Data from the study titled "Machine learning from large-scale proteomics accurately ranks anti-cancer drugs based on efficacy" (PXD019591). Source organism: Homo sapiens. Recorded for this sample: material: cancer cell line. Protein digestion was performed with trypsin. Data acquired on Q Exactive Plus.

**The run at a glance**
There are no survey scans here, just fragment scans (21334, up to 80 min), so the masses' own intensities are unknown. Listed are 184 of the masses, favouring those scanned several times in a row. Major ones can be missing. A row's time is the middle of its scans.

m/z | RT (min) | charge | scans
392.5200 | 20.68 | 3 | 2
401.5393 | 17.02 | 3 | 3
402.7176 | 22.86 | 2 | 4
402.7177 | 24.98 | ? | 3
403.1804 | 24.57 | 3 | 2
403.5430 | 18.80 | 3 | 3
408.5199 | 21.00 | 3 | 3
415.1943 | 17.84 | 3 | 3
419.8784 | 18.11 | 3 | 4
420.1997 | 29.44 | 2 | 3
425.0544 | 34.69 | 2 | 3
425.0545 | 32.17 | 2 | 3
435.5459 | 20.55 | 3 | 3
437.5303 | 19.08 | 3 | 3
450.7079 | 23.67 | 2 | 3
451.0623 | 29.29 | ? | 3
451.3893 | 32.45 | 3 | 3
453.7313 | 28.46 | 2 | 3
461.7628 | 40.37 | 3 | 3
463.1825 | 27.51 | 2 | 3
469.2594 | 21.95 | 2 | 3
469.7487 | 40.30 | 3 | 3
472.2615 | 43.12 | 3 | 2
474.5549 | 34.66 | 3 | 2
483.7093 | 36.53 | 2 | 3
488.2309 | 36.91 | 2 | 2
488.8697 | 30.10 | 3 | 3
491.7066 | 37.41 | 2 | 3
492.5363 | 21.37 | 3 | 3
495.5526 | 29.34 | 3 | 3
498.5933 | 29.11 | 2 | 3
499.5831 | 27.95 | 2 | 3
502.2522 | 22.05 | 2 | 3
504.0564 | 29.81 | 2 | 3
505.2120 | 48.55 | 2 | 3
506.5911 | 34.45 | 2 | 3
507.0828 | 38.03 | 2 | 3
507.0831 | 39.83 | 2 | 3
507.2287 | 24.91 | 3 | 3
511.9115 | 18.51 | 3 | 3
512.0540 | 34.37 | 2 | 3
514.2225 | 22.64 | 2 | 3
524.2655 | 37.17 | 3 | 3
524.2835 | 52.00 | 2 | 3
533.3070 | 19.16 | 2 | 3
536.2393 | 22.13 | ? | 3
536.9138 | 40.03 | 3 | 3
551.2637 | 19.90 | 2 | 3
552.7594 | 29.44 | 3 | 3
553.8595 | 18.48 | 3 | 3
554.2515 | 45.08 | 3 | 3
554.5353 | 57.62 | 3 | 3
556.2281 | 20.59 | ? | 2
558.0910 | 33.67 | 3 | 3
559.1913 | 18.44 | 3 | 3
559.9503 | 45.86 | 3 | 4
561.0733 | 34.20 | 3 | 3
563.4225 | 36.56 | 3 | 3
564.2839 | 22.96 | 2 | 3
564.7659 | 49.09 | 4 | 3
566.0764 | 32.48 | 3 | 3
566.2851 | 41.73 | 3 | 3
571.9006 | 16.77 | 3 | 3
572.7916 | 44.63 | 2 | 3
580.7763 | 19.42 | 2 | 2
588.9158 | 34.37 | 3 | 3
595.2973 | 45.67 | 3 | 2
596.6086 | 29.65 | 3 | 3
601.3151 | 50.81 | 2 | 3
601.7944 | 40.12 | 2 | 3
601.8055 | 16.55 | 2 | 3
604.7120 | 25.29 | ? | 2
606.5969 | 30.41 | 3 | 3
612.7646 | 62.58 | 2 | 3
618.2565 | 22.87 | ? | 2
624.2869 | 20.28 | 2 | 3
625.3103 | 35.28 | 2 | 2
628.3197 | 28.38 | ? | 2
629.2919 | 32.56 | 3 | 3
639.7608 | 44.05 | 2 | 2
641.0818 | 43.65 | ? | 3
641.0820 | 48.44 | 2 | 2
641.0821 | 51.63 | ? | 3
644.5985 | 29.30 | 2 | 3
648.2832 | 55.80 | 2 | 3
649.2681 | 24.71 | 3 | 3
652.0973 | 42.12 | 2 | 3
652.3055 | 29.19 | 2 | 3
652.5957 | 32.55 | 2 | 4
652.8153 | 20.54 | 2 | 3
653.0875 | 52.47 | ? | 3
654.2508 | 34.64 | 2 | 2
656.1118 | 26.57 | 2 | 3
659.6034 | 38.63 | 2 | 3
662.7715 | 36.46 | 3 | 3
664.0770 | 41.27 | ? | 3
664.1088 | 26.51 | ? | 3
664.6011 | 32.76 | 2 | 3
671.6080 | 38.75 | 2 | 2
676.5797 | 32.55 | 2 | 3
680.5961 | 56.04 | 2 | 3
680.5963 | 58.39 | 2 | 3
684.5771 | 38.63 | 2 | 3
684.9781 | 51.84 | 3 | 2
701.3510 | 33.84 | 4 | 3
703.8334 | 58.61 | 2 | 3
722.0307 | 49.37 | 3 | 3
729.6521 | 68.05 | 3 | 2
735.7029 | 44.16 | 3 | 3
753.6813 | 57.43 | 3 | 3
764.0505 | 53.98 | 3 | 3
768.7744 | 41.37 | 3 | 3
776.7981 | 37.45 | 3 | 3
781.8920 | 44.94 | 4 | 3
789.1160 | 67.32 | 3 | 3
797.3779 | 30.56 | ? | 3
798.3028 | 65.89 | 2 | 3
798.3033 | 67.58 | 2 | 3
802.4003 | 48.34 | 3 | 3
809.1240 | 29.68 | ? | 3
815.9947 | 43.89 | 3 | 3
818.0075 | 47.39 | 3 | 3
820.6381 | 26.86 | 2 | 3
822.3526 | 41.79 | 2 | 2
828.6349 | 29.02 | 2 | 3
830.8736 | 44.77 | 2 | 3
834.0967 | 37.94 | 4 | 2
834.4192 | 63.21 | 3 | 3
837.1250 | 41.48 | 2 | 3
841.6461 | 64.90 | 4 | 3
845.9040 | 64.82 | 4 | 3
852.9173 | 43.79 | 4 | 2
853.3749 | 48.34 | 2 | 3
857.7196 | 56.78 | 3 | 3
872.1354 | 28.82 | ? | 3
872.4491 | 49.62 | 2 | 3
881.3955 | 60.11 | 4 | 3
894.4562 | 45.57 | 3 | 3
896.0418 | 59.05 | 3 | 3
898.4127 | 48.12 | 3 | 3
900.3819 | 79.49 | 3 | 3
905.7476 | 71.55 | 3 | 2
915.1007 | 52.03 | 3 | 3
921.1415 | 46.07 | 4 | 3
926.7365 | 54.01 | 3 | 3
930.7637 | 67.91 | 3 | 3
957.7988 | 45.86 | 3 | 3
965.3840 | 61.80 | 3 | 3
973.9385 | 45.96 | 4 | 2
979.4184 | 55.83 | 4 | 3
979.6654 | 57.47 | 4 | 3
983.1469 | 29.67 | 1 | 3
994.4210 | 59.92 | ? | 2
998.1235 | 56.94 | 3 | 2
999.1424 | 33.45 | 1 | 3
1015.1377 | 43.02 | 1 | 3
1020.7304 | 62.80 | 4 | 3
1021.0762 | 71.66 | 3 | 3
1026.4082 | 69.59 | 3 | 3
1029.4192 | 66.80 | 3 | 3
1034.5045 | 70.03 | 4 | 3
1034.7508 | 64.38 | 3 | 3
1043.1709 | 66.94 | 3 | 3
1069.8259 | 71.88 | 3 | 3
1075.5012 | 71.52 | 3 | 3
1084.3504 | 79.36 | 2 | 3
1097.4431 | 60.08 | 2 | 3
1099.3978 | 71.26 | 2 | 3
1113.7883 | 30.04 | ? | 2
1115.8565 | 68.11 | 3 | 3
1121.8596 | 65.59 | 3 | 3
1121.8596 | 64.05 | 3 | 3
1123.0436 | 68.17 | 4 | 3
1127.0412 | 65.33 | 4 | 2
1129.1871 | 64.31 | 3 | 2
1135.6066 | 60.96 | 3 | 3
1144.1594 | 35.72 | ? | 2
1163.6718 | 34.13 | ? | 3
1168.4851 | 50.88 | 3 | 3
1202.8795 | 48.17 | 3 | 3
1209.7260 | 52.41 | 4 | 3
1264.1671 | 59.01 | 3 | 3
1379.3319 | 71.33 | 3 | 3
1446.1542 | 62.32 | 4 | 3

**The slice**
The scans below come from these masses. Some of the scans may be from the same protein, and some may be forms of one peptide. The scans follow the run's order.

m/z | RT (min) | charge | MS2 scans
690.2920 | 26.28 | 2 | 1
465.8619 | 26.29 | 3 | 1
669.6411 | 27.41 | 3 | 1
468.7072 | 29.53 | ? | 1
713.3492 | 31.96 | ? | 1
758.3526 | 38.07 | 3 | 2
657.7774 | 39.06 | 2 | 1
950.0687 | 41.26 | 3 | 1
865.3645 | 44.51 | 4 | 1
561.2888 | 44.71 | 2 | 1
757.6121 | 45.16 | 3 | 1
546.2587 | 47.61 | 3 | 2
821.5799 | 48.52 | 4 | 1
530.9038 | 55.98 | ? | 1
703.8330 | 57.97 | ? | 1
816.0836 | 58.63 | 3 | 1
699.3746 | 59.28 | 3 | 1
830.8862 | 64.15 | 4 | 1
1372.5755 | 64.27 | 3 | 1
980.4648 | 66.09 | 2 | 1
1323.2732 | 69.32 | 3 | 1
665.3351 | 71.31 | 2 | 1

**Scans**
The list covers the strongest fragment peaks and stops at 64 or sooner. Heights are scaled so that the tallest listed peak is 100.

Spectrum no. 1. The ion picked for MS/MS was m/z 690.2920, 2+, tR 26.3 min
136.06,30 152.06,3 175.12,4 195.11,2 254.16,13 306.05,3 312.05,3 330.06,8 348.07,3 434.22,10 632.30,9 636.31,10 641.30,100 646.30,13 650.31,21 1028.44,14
Fragment assignments: 175.12 is y1 | 434.22 is y3 | 646.30 is y5 | 254.16 is b2 | 1028.44 is y9-H3PO4 | 636.31 is b6-H3PO4 | 641.30 is precursor-H3PO4 2+
Candidates, best first:
- PRPSES[Phospho]PDQMR (confidence 0.80)
- PRPS[Phospho]ESPDQMR (confidence 0.10)
- other (confidence 0.10)
The site of the modification is ambiguous.
Protein: Period circadian protein homolog 3 (PER3, P56645)

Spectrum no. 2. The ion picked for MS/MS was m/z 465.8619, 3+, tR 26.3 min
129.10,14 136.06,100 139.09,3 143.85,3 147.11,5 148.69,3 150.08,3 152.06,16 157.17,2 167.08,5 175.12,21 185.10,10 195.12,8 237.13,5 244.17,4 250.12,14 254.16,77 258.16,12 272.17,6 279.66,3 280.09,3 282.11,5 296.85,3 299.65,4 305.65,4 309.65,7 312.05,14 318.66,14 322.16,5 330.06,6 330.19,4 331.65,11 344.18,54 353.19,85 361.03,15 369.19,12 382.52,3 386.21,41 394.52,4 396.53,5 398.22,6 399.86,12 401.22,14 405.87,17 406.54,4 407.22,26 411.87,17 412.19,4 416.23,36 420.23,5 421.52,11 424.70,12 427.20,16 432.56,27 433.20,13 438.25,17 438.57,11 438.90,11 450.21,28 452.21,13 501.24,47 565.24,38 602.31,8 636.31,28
Fragment assignments: 175.12 is y1 | 322.16 is y2 | 450.21 is y3 | 565.24 is y4 | 331.65 is y5 2+ | 254.16 is b2 | 438.25 is b4 | 258.16 is y2-CH4SO | 386.21 is y3-CH4SO | 501.24 is y4-CH4SO | 299.65 is y5-CH4SO 2+ | 237.13 is b2-NH3 | 420.23 is b4-H2O | 636.31 is b6-H3PO4 | 318.66 is b6-H3PO4 2+ | 424.70 is b8-H3PO4 2+
Candidates, best first:
- PRPSES[Phospho]PDQM[Oxidation]R (confidence 0.95)
Protein: Period circadian protein homolog 3 (PER3, P56645)

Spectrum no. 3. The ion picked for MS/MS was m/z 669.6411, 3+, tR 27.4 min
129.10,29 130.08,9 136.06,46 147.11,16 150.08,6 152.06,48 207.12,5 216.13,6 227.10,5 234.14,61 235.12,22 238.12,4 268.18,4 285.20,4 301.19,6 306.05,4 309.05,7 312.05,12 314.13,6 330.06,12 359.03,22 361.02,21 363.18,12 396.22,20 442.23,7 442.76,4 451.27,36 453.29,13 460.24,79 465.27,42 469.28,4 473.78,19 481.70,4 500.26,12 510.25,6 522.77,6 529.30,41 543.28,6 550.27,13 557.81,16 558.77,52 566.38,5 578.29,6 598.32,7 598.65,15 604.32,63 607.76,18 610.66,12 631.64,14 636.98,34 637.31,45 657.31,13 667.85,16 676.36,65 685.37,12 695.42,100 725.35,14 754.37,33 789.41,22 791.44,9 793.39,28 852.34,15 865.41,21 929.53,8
Fragment assignments: 147.11 is y1 | 234.14 is y2 | 460.24 is y4 | 852.34 is y8 | 607.76 is y11 2+ | 285.20 is b2 | 793.39 is b6 | 578.29 is b9 2+ | 129.10 is y1-H2O | 130.08 is y1-NH3 | 216.13 is y2-H2O | 442.23 is y4-H2O | 543.28 is y5-H3PO4 | 754.37 is y8-H3PO4 | 481.70 is y9-H2O 2+ | 510.25 is y10-H3PO4 2+ | 558.77 is y11-H3PO4 2+ | 268.18 is b2-NH3 | 453.29 is b4-H3PO4 | 566.38 is b5-H3PO4 | 695.42 is b6-H3PO4 | 929.53 is b8-H3PO4 | 465.27 is b8-H3PO4 2+ | 529.30 is b9-H3PO4 2+ | 557.81 is b10-H3PO4 2+ | 725.35 is b13-H3PO4 2+ | 636.98 is precursor-H3PO4 3+ | 207.12 is internal PH-CO | 227.10 is internal EP | 235.12 is internal PH | 314.13 is internal PES | 363.18 is internal PHQ | 637.31 is precursor-H3PO4 3+ isotope
Candidates, best first:
- KRVS[Phospho]LEPHQGPGT[Phospho]PESK (confidence 0.99)
Protein: Nuclear mitotic apparatus protein 1 (NUMA1, Q14980)

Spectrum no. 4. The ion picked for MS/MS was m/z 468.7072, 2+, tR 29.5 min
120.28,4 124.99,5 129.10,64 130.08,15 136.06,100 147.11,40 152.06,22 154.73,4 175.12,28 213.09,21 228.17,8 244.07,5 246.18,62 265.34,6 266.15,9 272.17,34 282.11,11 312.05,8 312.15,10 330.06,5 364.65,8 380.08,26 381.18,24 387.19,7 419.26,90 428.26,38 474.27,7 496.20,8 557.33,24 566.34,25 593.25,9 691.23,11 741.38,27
Fragment assignments: 147.11 is y1 | 246.18 is y2 | 557.33 is y5 | 213.09 is b2 | 380.08 is b3 | 691.23 is b6 | 129.10 is y1-H2O | 130.08 is y1-NH3 | 228.17 is y2-H2O | 741.38 is y7-H3PO4 | 282.11 is b3-H3PO4 | 593.25 is b6-H3PO4 | 312.15 is internal PVD
Candidates, best first:
- PDS[Phospho]PVDVK (confidence 0.99)
Protein: Protein CBFA2T1 (RUNX1T1, Q06455)

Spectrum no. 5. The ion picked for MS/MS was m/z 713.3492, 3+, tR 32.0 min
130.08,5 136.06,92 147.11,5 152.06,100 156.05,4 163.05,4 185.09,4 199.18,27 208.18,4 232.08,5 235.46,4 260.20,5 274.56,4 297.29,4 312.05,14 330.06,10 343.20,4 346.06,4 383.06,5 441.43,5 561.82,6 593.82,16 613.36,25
Fragment assignments: 147.11 is y1 | 260.20 is y2 | 613.36 is y5 | 593.82 is y10 2+ | 130.08 is y1-NH3 | 561.82 is y10-CH4SO 2+ | 199.18 is a2 | 343.20 is internal LQT
Candidates, best first:
- LLQTTNNS[Phospho]PM[Oxidation]NSKPQQIK (confidence 0.45)
- LLQT[Phospho]TNNSPM[Oxidation]NSKPQQIK (confidence 0.05)
- LLQTT[Phospho]NNSPM[Oxidation]NSKPQQIK (confidence 0.05)
- other (confidence 0.45)
The site of the modification is ambiguous.
Protein: GTP-binding protein 1 (GTPBP1, O00178), if the peptide is right

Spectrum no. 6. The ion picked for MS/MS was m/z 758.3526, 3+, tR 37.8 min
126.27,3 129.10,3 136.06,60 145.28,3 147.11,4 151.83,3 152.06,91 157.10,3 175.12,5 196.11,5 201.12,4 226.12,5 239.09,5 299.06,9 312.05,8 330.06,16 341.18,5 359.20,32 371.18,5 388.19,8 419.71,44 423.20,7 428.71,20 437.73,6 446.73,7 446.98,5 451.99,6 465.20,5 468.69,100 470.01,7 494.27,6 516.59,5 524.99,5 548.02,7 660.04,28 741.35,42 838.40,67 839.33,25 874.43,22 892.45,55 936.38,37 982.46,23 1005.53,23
Fragment assignments: 175.12 is y1 | 359.20 is y3 | 839.33 is y7 | 936.38 is y8 | 468.69 is y8 2+ | 423.20 is b4 | 892.45 is b9 | 446.73 is b9 2+ | 1005.53 is b10 | 741.35 is y7-H3PO4 | 371.18 is y7-H3PO4 2+ | 838.40 is y8-H3PO4 | 419.71 is y8-H3PO4 2+ | 982.46 is y10-H3PO4 | 388.19 is b8-H2O 2+ | 437.73 is b9-H2O 2+ | 494.27 is b10-H2O 2+
Candidates, best first:
- TPSHPTATVLSTGSPPS[Phospho]ESPSR (confidence 0.65)
- TPSHPTATVLSTGSPPSES[Phospho]PSR (confidence 0.25)
The site of the modification is ambiguous.
Protein: Period circadian protein homolog 3 (PER3, P56645)

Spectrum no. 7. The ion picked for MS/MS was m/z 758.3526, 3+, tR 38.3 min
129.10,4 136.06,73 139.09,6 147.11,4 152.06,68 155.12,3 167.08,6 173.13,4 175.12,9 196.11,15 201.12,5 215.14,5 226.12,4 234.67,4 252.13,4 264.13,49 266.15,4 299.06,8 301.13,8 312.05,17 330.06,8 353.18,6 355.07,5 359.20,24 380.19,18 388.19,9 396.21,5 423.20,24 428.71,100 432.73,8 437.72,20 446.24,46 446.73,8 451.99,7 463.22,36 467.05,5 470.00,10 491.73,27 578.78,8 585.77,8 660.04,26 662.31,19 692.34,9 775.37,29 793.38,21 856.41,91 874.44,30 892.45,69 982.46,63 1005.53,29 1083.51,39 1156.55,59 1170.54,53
Fragment assignments: 175.12 is y1 | 359.20 is y3 | 446.24 is y4 | 662.31 is y6 | 380.19 is y7 2+ | 856.41 is y8 | 428.71 is y8 2+ | 423.20 is b4 | 692.34 is b7 | 793.38 is b8 | 892.45 is b9 | 446.73 is b9 2+ | 1005.53 is b10 | 463.22 is y9-H3PO4 2+ | 982.46 is y10-H3PO4 | 491.73 is y10-H3PO4 2+ | 1083.51 is y11-H3PO4 | 1170.54 is y12-H3PO4 | 585.77 is y12-H3PO4 2+ | 775.37 is b8-H2O | 388.19 is b8-H2O 2+ | 874.44 is b9-H2O | 437.72 is b9-H2O 2+ | 173.13 is internal TV-CO | 201.12 is internal TV
Candidates, best first:
- TPSHPTATVLSTGS[Phospho]PPSESPSR (confidence 0.99)
Protein: Period circadian protein homolog 3 (PER3, P56645)

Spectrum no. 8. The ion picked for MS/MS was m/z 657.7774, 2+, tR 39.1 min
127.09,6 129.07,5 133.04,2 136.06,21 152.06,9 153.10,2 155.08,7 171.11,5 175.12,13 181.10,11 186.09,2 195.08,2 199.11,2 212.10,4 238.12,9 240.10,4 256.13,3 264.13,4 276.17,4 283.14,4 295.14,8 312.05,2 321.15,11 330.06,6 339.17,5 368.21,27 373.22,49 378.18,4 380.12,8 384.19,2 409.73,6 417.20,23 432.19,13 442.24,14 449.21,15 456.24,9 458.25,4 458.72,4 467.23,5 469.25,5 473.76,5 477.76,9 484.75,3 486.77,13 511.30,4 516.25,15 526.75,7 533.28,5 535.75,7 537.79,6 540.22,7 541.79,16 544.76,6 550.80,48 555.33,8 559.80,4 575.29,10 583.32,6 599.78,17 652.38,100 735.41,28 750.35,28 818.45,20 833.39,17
Fragment assignments: 175.12 is y1 | 276.17 is y2 | 373.22 is y3 | 540.22 is y4 | 750.35 is y6 | 129.07 is b2 | 186.09 is b3 | 283.14 is b4 | 384.19 is b5 | 442.24 is y4-H3PO4 | 555.33 is y5-H3PO4 | 652.38 is y6-H3PO4 | 833.39 is y7-H3PO4 | 417.20 is y7-H3PO4 2+ | 516.25 is y9-H3PO4 2+ | 544.76 is y10-H3PO4 2+ | 467.23 is b6-H3PO4 | 127.09 is internal GP-CO | 155.08 is internal GP | 171.11 is internal PT-CO | 181.10 is internal PT-H2O | 199.11 is internal PT | 212.10 is internal GGP | 238.12 is internal GPT-H2O | 256.13 is internal GPT | 380.12 is internal PTT[Phospho]
Candidates, best first:
- AGGPTT[Phospho]PLS[Phospho]PTR (confidence 0.99)
Protein: Lamin-B1 (LMNB1, P20700)

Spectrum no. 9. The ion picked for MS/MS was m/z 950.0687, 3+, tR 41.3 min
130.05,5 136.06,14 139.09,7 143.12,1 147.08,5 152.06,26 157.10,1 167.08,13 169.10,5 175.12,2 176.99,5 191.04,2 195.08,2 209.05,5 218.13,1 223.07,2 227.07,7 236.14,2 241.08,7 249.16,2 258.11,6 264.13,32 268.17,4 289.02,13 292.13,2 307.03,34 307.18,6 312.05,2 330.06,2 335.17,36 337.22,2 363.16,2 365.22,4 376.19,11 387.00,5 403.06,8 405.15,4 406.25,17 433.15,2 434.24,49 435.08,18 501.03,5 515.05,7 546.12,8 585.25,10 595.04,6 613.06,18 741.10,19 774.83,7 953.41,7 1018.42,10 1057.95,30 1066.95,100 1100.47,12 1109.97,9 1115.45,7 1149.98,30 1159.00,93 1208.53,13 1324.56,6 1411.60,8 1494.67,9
Fragment assignments: 175.12 is y1 | 376.19 is y3 | 953.41 is y8 | 1100.47 is y9 | 1324.56 is y11 | 1411.60 is y12 | 774.83 is y13 2+ | 1018.42 is y18 2+ | 1066.95 is y19 2+ | 1159.00 is y21 2+ | 1208.53 is y22 2+ | 433.15 is b4 | 1057.95 is y19-H2O 2+ | 1149.98 is y21-H2O 2+ | 167.08 is b2-H3PO4 | 264.13 is b3-H3PO4 | 335.17 is b4-H3PO4 | 434.24 is b5-H3PO4 | 405.15 is a4 | 169.10 is internal PA | 268.17 is internal PAV | 365.22 is internal PPAV | 585.25 is internal PPSSTD
Candidates, best first:
- S[Phospho]PPAVPSPPSSTDHSSHFSNFNDNSR (confidence 0.99)
Protein: Probable helicase with zinc finger domain (HELZ, P42694)

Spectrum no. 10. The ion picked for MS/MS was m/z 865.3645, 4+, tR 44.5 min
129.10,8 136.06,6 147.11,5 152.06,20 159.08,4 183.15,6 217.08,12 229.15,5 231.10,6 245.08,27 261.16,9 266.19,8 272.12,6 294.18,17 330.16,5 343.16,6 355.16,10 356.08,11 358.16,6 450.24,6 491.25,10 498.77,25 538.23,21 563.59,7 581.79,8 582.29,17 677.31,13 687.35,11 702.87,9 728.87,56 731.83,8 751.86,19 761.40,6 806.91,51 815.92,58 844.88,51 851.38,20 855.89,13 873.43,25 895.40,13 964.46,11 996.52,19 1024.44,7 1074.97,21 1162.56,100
Fragment assignments: 147.11 is y1 | 261.16 is y2 | 491.25 is y4 | 677.31 is y6 | 873.43 is y8 | 731.83 is y13 2+ | 844.88 is y15 2+ | 563.59 is y15 3+ | 895.40 is y16 2+ | 1024.44 is y18 2+ | 1074.97 is y19 2+ | 245.08 is b2 | 358.16 is b3 | 129.10 is y1-H2O | 217.08 is a2 | 330.16 is a3
Candidates, best first:
- DELTDLDQS[Phospho]NVTEETPEGEEHHPVADTENK (confidence 0.55)
- DELT[Phospho]DLDQSNVTEETPEGEEHHPVADTENK (confidence 0.35)
The site of the modification is ambiguous.
Protein: a variant or close relative of SERPINE1 mRNA-binding protein 1 (SERBP1, Q8NC51)

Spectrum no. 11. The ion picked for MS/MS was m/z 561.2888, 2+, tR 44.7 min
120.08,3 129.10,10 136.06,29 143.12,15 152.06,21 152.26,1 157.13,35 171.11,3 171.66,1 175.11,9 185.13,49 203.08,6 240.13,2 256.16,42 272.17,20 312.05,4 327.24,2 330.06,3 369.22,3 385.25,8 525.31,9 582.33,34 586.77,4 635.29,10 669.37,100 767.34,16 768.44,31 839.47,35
Fragment assignments: 272.17 is y2 | 385.25 is y3 | 767.34 is y7 | 185.13 is b2 | 256.16 is b3 | 525.31 is y5-H3PO4 | 582.33 is y6-H3PO4 | 669.37 is y7-H3PO4 | 768.44 is y8-H3PO4 | 839.47 is y9-H3PO4 | 157.13 is a2 | 143.12 is internal AV-CO | 171.11 is internal AV
Candidates, best first:
- ALAVSGGT[Phospho]LPR (confidence 0.95)
Protein: Protein TAMALIN (TAMALIN, Q7Z6J2)

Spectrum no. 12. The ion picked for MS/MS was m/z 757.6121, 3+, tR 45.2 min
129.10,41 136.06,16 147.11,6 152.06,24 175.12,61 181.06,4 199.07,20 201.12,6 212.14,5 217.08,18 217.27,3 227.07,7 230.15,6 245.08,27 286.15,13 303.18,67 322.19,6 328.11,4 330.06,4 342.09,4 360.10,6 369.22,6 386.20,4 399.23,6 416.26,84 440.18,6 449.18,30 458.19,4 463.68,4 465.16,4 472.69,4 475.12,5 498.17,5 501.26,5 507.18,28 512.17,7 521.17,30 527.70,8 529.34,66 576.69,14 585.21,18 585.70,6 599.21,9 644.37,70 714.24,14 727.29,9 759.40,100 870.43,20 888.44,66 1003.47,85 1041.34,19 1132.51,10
Fragment assignments: 175.12 is y1 | 303.18 is y2 | 416.26 is y3 | 529.34 is y4 | 644.37 is y5 | 759.40 is y6 | 888.44 is y7 | 1003.47 is y8 | 1132.51 is y9 | 230.15 is b2 | 599.21 is b5 | 714.24 is b6 | 286.15 is y2-NH3 | 399.23 is y3-NH3 | 870.43 is y7-H2O | 212.14 is b2-H2O | 386.20 is b4-H3PO4 | 1041.34 is b9-H3PO4 | 521.17 is b9-H3PO4 2+ | 585.70 is b10-H3PO4 2+ | 217.08 is internal DE-CO | 227.07 is internal DE-H2O | 245.08 is internal DE | 342.09 is internal DDE-H2O | 360.10 is internal DDE
Candidates, best first:
- KTS[Phospho]SDDES[Phospho]EEDEDDLLQR (confidence 0.60)
- KTSS[Phospho]DDES[Phospho]EEDEDDLLQR (confidence 0.35)
The site of the modification is ambiguous.
Protein: U3 small nucleolar RNA-associated protein 18 homolog (UTP18, Q9Y5J1)

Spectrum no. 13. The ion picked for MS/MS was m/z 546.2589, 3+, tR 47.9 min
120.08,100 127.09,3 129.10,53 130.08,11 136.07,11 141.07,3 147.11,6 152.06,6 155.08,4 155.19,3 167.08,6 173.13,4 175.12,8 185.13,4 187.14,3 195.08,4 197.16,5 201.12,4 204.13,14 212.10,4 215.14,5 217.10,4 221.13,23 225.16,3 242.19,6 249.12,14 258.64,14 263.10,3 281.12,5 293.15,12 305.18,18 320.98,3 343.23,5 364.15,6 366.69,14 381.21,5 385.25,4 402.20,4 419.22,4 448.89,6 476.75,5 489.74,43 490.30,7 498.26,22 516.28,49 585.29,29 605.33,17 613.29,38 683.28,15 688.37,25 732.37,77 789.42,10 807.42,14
Fragment assignments: 147.11 is y1 | 204.13 is y2 | 305.18 is y3 | 419.22 is y4 | 516.28 is y5 | 258.64 is y5 2+ | 683.28 is y6 | 242.19 is b2 | 343.23 is b3 | 490.30 is b4 | 605.33 is b5 | 807.42 is b7 | 129.10 is y1-H2O | 130.08 is y1-NH3 | 402.20 is y4-NH3 | 585.29 is y6-H3PO4 | 293.15 is y6-H3PO4 2+ | 732.37 is y7-H3PO4 | 366.69 is y7-H3PO4 2+ | 225.16 is b2-NH3 | 688.37 is b6-H2O | 789.42 is b7-H2O | 187.14 is internal LT-CO | 212.10 is internal PN | 215.14 is internal LT | 221.13 is internal TF-CO | 249.12 is internal TF | 263.10 is internal FD | 364.15 is internal TFD | 120.08 is immonium F
Candidates, best first:
- KLTFDTTFS[Phospho]PNTGK (confidence 0.99)
Protein: Non-selective voltage-gated ion channel VDAC2 (VDAC2, P45880)

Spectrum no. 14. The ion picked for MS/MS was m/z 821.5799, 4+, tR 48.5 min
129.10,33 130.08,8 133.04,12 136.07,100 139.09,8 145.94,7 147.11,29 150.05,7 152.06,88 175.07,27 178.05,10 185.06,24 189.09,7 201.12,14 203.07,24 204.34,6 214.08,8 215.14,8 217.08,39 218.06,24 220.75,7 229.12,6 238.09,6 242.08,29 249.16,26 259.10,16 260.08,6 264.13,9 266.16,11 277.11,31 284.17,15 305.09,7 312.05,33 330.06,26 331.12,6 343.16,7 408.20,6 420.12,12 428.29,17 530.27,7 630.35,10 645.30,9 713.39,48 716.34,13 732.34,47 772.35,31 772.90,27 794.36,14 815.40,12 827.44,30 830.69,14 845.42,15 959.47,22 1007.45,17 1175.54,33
Fragment assignments: 147.11 is y1 | 284.17 is y2 | 530.27 is y4 | 645.30 is y5 | 732.34 is y6 | 845.42 is y7 | 959.47 is y8 | 1175.54 is y10 | 203.07 is b2 | 260.08 is b3 | 420.12 is b4 | 129.10 is y1-H2O | 130.08 is y1-NH3 | 266.16 is y2-H2O | 185.06 is b2-H2O | 242.08 is b3-H2O | 175.07 is a2 | 259.10 is internal SGN | 305.09 is internal SGC[Carbamidomethyl] | 331.12 is internal SEN | 133.04 is immonium C(cam)
Candidates, best first:
- DSGC[Carbamidomethyl]YIS[Phospho]SGNSDNGKEDLESENLSDM[Oxidation]VHK (confidence 0.35)
- DSGC[Carbamidomethyl]YISS[Phospho]GNSDNGKEDLESENLSDM[Oxidation]VHK (confidence 0.25)
- DSGC[Carbamidomethyl]YISSGNS[Phospho]DNGKEDLESENLSDM[Oxidation]VHK (confidence 0.20)
- other (confidence 0.20)
The site of the modification is ambiguous.
Protein: SAM domain-containing protein SAMSN-1 (SAMSN1, Q9NSI8)

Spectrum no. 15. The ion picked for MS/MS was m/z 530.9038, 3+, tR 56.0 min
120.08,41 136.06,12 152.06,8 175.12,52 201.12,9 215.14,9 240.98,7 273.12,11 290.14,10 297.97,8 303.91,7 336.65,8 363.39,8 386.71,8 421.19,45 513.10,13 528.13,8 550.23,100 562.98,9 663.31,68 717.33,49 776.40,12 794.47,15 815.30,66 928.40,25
Fragment assignments: 175.12 is y1 | 290.14 is y2 | 421.19 is y3 | 550.23 is y4 | 663.31 is y5 | 776.40 is y6 | 815.30 is b7 | 928.40 is b8 | 273.12 is y2-NH3 | 717.33 is b7-H3PO4 | 120.08 is immonium F
Candidates, best first:
- ARS[Phospho]GTFDLLEMDR (confidence 0.55)
- ARSGT[Phospho]FDLLEMDR (confidence 0.45)
The site of the modification is ambiguous.
Protein: 4'-phosphopantetheine phosphatase (PANK4, Q9NVE7)

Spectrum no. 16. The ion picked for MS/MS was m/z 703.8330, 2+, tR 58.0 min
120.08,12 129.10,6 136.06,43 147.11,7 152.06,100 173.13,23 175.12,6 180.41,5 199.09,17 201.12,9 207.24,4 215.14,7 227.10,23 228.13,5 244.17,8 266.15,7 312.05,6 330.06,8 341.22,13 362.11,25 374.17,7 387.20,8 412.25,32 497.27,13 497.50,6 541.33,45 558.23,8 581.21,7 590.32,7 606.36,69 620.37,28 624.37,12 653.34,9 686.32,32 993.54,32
Fragment assignments: 147.11 is y1 | 244.17 is y2 | 341.22 is y3 | 129.10 is y1-H2O | 620.37 is y6-H3PO4 | 993.54 is y9-H3PO4 | 497.27 is y9-H3PO4 2+ | 590.32 is y11-H3PO4 2+ | 120.08 is immonium F
Candidates, best first:
- ESVPEFPLS[Phospho]PPK (confidence 0.98)
Protein: Stathmin (STMN1, P16949)

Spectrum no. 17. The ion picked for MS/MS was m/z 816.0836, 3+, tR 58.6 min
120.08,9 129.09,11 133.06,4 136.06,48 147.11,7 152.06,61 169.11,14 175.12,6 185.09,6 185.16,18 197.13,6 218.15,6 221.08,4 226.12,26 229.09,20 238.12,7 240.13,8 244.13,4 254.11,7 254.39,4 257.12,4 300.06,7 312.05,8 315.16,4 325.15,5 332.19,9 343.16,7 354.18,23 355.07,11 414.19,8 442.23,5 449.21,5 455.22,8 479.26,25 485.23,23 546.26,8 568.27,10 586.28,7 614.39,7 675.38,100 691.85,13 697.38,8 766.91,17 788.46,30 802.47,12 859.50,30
Fragment assignments: 147.11 is y1 | 218.15 is y2 | 332.19 is y3 | 479.26 is y4 | 240.13 is y4 2+ | 675.38 is y6 | 788.46 is y7 | 859.50 is y8 | 697.38 is b8 | 315.16 is y3-NH3 | 185.16 is a2 | 226.12 is internal AAT-H2O | 244.13 is internal AAT | 343.16 is internal PSSA | 354.18 is internal PQQ | 414.19 is internal PSSAA | 455.22 is internal TPQQ | 485.23 is internal PSSAAA | 120.08 is immonium F
Candidates, best first:
- VLPSSAAATPQQTS[Phospho]PAALPVFNAK (confidence 0.65)
- VLPSSAAATPQQT[Phospho]SPAALPVFNAK (confidence 0.15)
- VLPSSAAAT[Phospho]PQQTSPAALPVFNAK (confidence 0.05)
The site of the modification is ambiguous.
Protein: Enhancer of polycomb homolog 1 (EPC1, Q9H2F5)

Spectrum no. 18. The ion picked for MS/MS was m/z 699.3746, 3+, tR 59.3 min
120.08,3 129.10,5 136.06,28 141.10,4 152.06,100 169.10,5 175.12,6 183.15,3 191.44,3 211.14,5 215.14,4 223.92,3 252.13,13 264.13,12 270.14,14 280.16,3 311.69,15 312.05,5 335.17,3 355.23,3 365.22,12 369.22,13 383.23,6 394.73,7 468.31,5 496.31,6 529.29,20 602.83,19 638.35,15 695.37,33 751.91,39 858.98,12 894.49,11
Fragment assignments: 175.12 is y1 | 369.22 is y3 | 311.69 is y5 2+ | 211.14 is b2 | 383.23 is b4 | 496.31 is b5 | 394.73 is y7-H3PO4 2+ | 529.29 is y10-H3PO4 2+ | 602.83 is y11-H3PO4 2+ | 638.35 is y12-H3PO4 2+ | 695.37 is y13-H3PO4 2+ | 751.91 is y14-H3PO4 2+ | 858.98 is y16-H3PO4 2+ | 894.49 is y17-H3PO4 2+ | 365.22 is b4-H2O | 183.15 is a2 | 355.23 is a4 | 468.31 is a5 | 141.10 is internal PA-CO | 169.10 is internal PA | 215.14 is internal TL | 252.13 is internal PAT-H2O | 270.14 is internal PAT | 120.08 is immonium F
Candidates, best first:
- LPATLLNAFPTAPS[Phospho]PRPPR (confidence 0.98)
Protein: Isoform 2 of N-alpha-acetyltransferase 80 (NAA80, Q93015-2) (or a close relative)

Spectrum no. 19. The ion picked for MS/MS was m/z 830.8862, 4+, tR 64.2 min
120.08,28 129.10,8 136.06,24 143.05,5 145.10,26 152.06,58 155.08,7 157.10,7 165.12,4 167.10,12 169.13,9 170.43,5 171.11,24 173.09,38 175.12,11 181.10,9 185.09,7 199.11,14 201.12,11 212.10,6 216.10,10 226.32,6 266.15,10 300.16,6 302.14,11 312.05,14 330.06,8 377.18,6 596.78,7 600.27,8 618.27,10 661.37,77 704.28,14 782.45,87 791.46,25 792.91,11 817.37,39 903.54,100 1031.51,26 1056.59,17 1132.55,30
Fragment assignments: 704.28 is y5 | 817.37 is y6 | 1031.51 is y8 | 1132.55 is y9 | 173.09 is b2 | 302.14 is b3 | 618.27 is b6 | 129.10 is y1-H2O | 155.08 is b2-H2O | 600.27 is b6-H2O | 145.10 is a2 | 300.16 is internal TPT | 120.08 is immonium F
Candidates, best first:
- TAESQTPTPSATSFFSGKS[Phospho]PVTTLLEC[Carbamidomethyl]MHK (confidence 0.20)
- TAESQTPT[Phospho]PSATSFFSGKSPVTTLLEC[Carbamidomethyl]MHK (confidence 0.15)
- TAESQTPTPSATS[Phospho]FFSGKSPVTTLLEC[Carbamidomethyl]MHK (confidence 0.05)
- TAESQTPTPS[Phospho]ATSFFSGKSPVTTLLEC[Carbamidomethyl]MHK (confidence 0.05)
- other (confidence 0.55)
The site of the modification is ambiguous.
Protein: Double-stranded RNA-specific adenosine deaminase (ADAR, P55265), if the peptide is right

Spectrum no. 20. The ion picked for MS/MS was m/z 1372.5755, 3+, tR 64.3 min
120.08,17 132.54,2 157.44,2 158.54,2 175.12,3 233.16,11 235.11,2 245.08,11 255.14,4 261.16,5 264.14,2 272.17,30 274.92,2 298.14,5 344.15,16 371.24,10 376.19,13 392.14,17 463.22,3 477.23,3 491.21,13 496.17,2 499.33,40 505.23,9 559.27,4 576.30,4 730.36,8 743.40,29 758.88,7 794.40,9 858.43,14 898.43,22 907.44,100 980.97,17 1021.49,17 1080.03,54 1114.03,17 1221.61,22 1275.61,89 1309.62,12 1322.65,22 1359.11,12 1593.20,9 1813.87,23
Fragment assignments: 175.12 is y1 | 272.17 is y2 | 371.24 is y3 | 499.33 is y4 | 743.40 is y6 | 858.43 is y7 | 1021.49 is y8 | 1221.61 is y10 | 1322.65 is y11 | 730.36 is y12 2+ | 758.88 is y13 2+ | 794.40 is y14 2+ | 1813.87 is y16 | 907.44 is y16 2+ | 980.97 is y17 2+ | 1080.03 is y19 2+ | 261.16 is b2 | 376.19 is b3 | 505.23 is b4 | 255.14 is y2-NH3 | 559.27 is y9-NH3 2+ | 898.43 is y16-H2O 2+ | 1275.61 is y23-H3PO4 2+ | 1359.11 is y24-H3PO4 2+ | 233.16 is a2 | 477.23 is a4 | 235.11 is internal FS | 245.08 is internal DE | 298.14 is internal PEA | 344.15 is internal DEV | 392.14 is internal FDE | 491.21 is internal FDEV | 496.17 is internal MGC[Carbamidomethyl]F | 120.08 is immonium F
Candidates, best first:
- IFDEVMGC[Carbamidomethyl]FSDS[Phospho]PPQS[Phospho]PTFPEAGHTSLYDEDKVPR (confidence 0.95)
Protein: Acetyl-CoA carboxylase 1 (ACACA, Q13085)

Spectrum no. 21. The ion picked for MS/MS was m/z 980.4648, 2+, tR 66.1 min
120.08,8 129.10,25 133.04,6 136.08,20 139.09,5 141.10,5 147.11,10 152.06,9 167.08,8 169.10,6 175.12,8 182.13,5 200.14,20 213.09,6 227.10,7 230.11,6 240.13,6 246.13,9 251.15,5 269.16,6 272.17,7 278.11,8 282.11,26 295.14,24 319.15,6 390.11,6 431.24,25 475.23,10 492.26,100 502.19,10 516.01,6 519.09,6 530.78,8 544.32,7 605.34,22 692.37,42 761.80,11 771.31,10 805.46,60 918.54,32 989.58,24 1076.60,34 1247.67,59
Fragment assignments: 175.12 is y1 | 492.26 is y4 | 605.34 is y5 | 692.37 is y6 | 805.46 is y7 | 918.54 is y8 | 989.58 is y9 | 1076.60 is y10 | 1247.67 is y12 | 475.23 is y4-NH3 | 240.13 is b3-H3PO4 | 213.09 is internal PD | 136.08 is immonium Y
Candidates, best first:
- LGS[Phospho]PDYGNSALLSLPGYR (confidence 0.95)
- LGSPDY[Phospho]GNSALLSLPGYR (confidence 0.05)
The site of the modification is ambiguous.
Protein: Nuclear mitotic apparatus protein 1 (NUMA1, Q14980)

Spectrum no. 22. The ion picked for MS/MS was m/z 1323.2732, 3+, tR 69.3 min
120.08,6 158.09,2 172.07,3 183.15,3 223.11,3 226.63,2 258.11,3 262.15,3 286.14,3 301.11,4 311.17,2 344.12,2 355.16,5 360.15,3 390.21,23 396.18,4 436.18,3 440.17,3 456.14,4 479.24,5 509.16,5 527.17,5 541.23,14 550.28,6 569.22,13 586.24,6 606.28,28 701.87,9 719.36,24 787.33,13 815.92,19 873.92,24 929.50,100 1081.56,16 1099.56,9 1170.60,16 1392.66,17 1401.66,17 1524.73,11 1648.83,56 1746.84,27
Fragment assignments: 262.15 is y2 | 390.21 is y4 | 606.28 is y6 | 719.36 is y7 | 929.50 is y9 | 1746.84 is y16 | 873.92 is y16 2+ | 286.14 is b3 | 586.24 is b6 | 158.09 is y1-NH3 | 1099.56 is y11-H3PO4 | 1170.60 is y12-H3PO4 | 1648.83 is y16-H3PO4 | 440.17 is b5-NH3 | 569.22 is b6-NH3 | 787.33 is b8-NH3 | 172.07 is internal NG | 258.11 is internal QE | 301.11 is internal NGE | 479.24 is internal IPMH | 550.28 is internal PMHLA | 120.08 is immonium F
Candidates, best first:
- LGDNGEAFFVQETDNDQEVIPMHLATS[Phospho]PILSEGASR (confidence 0.80)
- LGDNGEAFFVQETDNDQEVIPMHLAT[Phospho]SPILSEGASR (confidence 0.05)
The site of the modification is ambiguous.
Protein: Phosphatidate phosphatase LPIN1 (LPIN1, Q14693)

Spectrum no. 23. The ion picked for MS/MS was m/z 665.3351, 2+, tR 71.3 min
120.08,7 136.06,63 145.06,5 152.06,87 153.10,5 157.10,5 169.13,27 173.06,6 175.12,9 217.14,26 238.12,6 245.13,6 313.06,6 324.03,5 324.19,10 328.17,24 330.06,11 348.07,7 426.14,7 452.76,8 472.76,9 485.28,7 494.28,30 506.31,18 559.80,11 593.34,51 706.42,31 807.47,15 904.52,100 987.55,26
Fragment assignments: 175.12 is y1 | 506.31 is y4 | 593.34 is y5 | 706.42 is y6 | 807.47 is y7 | 904.52 is y8 | 452.76 is y8 2+ | 245.13 is b2 | 426.14 is b3 | 987.55 is y9-H3PO4 | 494.28 is y9-H3PO4 2+ | 559.80 is y10-H3PO4 2+ | 328.17 is b3-H3PO4 | 217.14 is a2 | 313.06 is internal MT[Phospho] | 120.08 is immonium F
Candidates, best first:
- LMT[Phospho]PTLSFLAR (confidence 0.99)
Protein: MAP7 domain-containing protein 1 (MAP7D1, Q3KQU3)

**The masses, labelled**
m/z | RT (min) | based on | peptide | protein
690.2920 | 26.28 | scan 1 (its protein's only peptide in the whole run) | PRPSES[Phospho]PDQMR (site uncertain) | PER3 (rests on one peptide)
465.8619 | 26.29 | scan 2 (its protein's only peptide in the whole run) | PRPSES[Phospho]PDQM[Oxidation]R | PER3 (rests on one peptide)
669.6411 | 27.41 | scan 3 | KRVS[Phospho]LEPHQGPGT[Phospho]PESK | NUMA1
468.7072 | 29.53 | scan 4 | PDS[Phospho]PVDVK | RUNX1T1
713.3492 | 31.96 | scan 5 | LLQTTNNS[Phospho]PM[Oxidation]NSKPQQIK (only a guess) | GTPBP1, if the peptide is right
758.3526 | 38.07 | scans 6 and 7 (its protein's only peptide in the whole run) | TPSHPTATVLSTGS[Phospho]PPSESPSR | PER3 (rests on one peptide)
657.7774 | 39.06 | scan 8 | AGGPTT[Phospho]PLS[Phospho]PTR | LMNB1
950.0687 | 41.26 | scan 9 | S[Phospho]PPAVPSPPSSTDHSSHFSNFNDNSR | HELZ
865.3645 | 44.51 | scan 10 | DELTDLDQS[Phospho]NVTEETPEGEEHHPVADTENK (site uncertain) | a variant or close relative of SERBP1
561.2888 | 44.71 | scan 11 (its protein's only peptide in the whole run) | ALAVSGGT[Phospho]LPR | TAMALIN (rests on one peptide)
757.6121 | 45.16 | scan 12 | KTS[Phospho]SDDES[Phospho]EEDEDDLLQR (site uncertain) | UTP18
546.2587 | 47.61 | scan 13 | KLTFDTTFS[Phospho]PNTGK | VDAC2
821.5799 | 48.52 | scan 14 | DSGC[Carbamidomethyl]YIS[Phospho]SGNSDNGKEDLESENLSDM[Oxidation]VHK (site uncertain) | SAMSN1
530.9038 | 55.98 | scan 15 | ARS[Phospho]GTFDLLEMDR (site uncertain) | PANK4
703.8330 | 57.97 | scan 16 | ESVPEFPLS[Phospho]PPK | STMN1
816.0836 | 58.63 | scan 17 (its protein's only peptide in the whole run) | VLPSSAAATPQQTS[Phospho]PAALPVFNAK (site uncertain) | EPC1 (rests on one peptide)
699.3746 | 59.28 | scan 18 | LPATLLNAFPTAPS[Phospho]PRPPR | NAA80 (or a close relative)
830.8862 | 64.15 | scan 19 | TAESQTPTPSATSFFSGKS[Phospho]PVTTLLEC[Carbamidomethyl]MHK (only a guess) | ADAR, if the peptide is right
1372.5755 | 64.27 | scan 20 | IFDEVMGC[Carbamidomethyl]FSDS[Phospho]PPQS[Phospho]PTFPEAGHTSLYDEDKVPR | ACACA
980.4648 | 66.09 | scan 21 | LGS[Phospho]PDYGNSALLSLPGYR (site uncertain) | NUMA1
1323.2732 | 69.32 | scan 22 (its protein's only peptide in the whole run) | LGDNGEAFFVQETDNDQEVIPMHLATS[Phospho]PILSEGASR (site uncertain) | LPIN1 (rests on one peptide)
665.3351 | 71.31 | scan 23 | LMT[Phospho]PTLSFLAR | MAP7D1

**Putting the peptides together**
- Scans 1, 2, 6 and 7: 2 peptides of Period circadian protein homolog 3 (PER3, P56645). These scans cover residues 935-945 and 1035-1056 of its 1201 residues.
- Scans 3 and 21: 2 peptides of Nuclear mitotic apparatus protein 1 (NUMA1, Q14980). These scans cover residues 1860-1877 and 1988-2004 of its 2115 residues.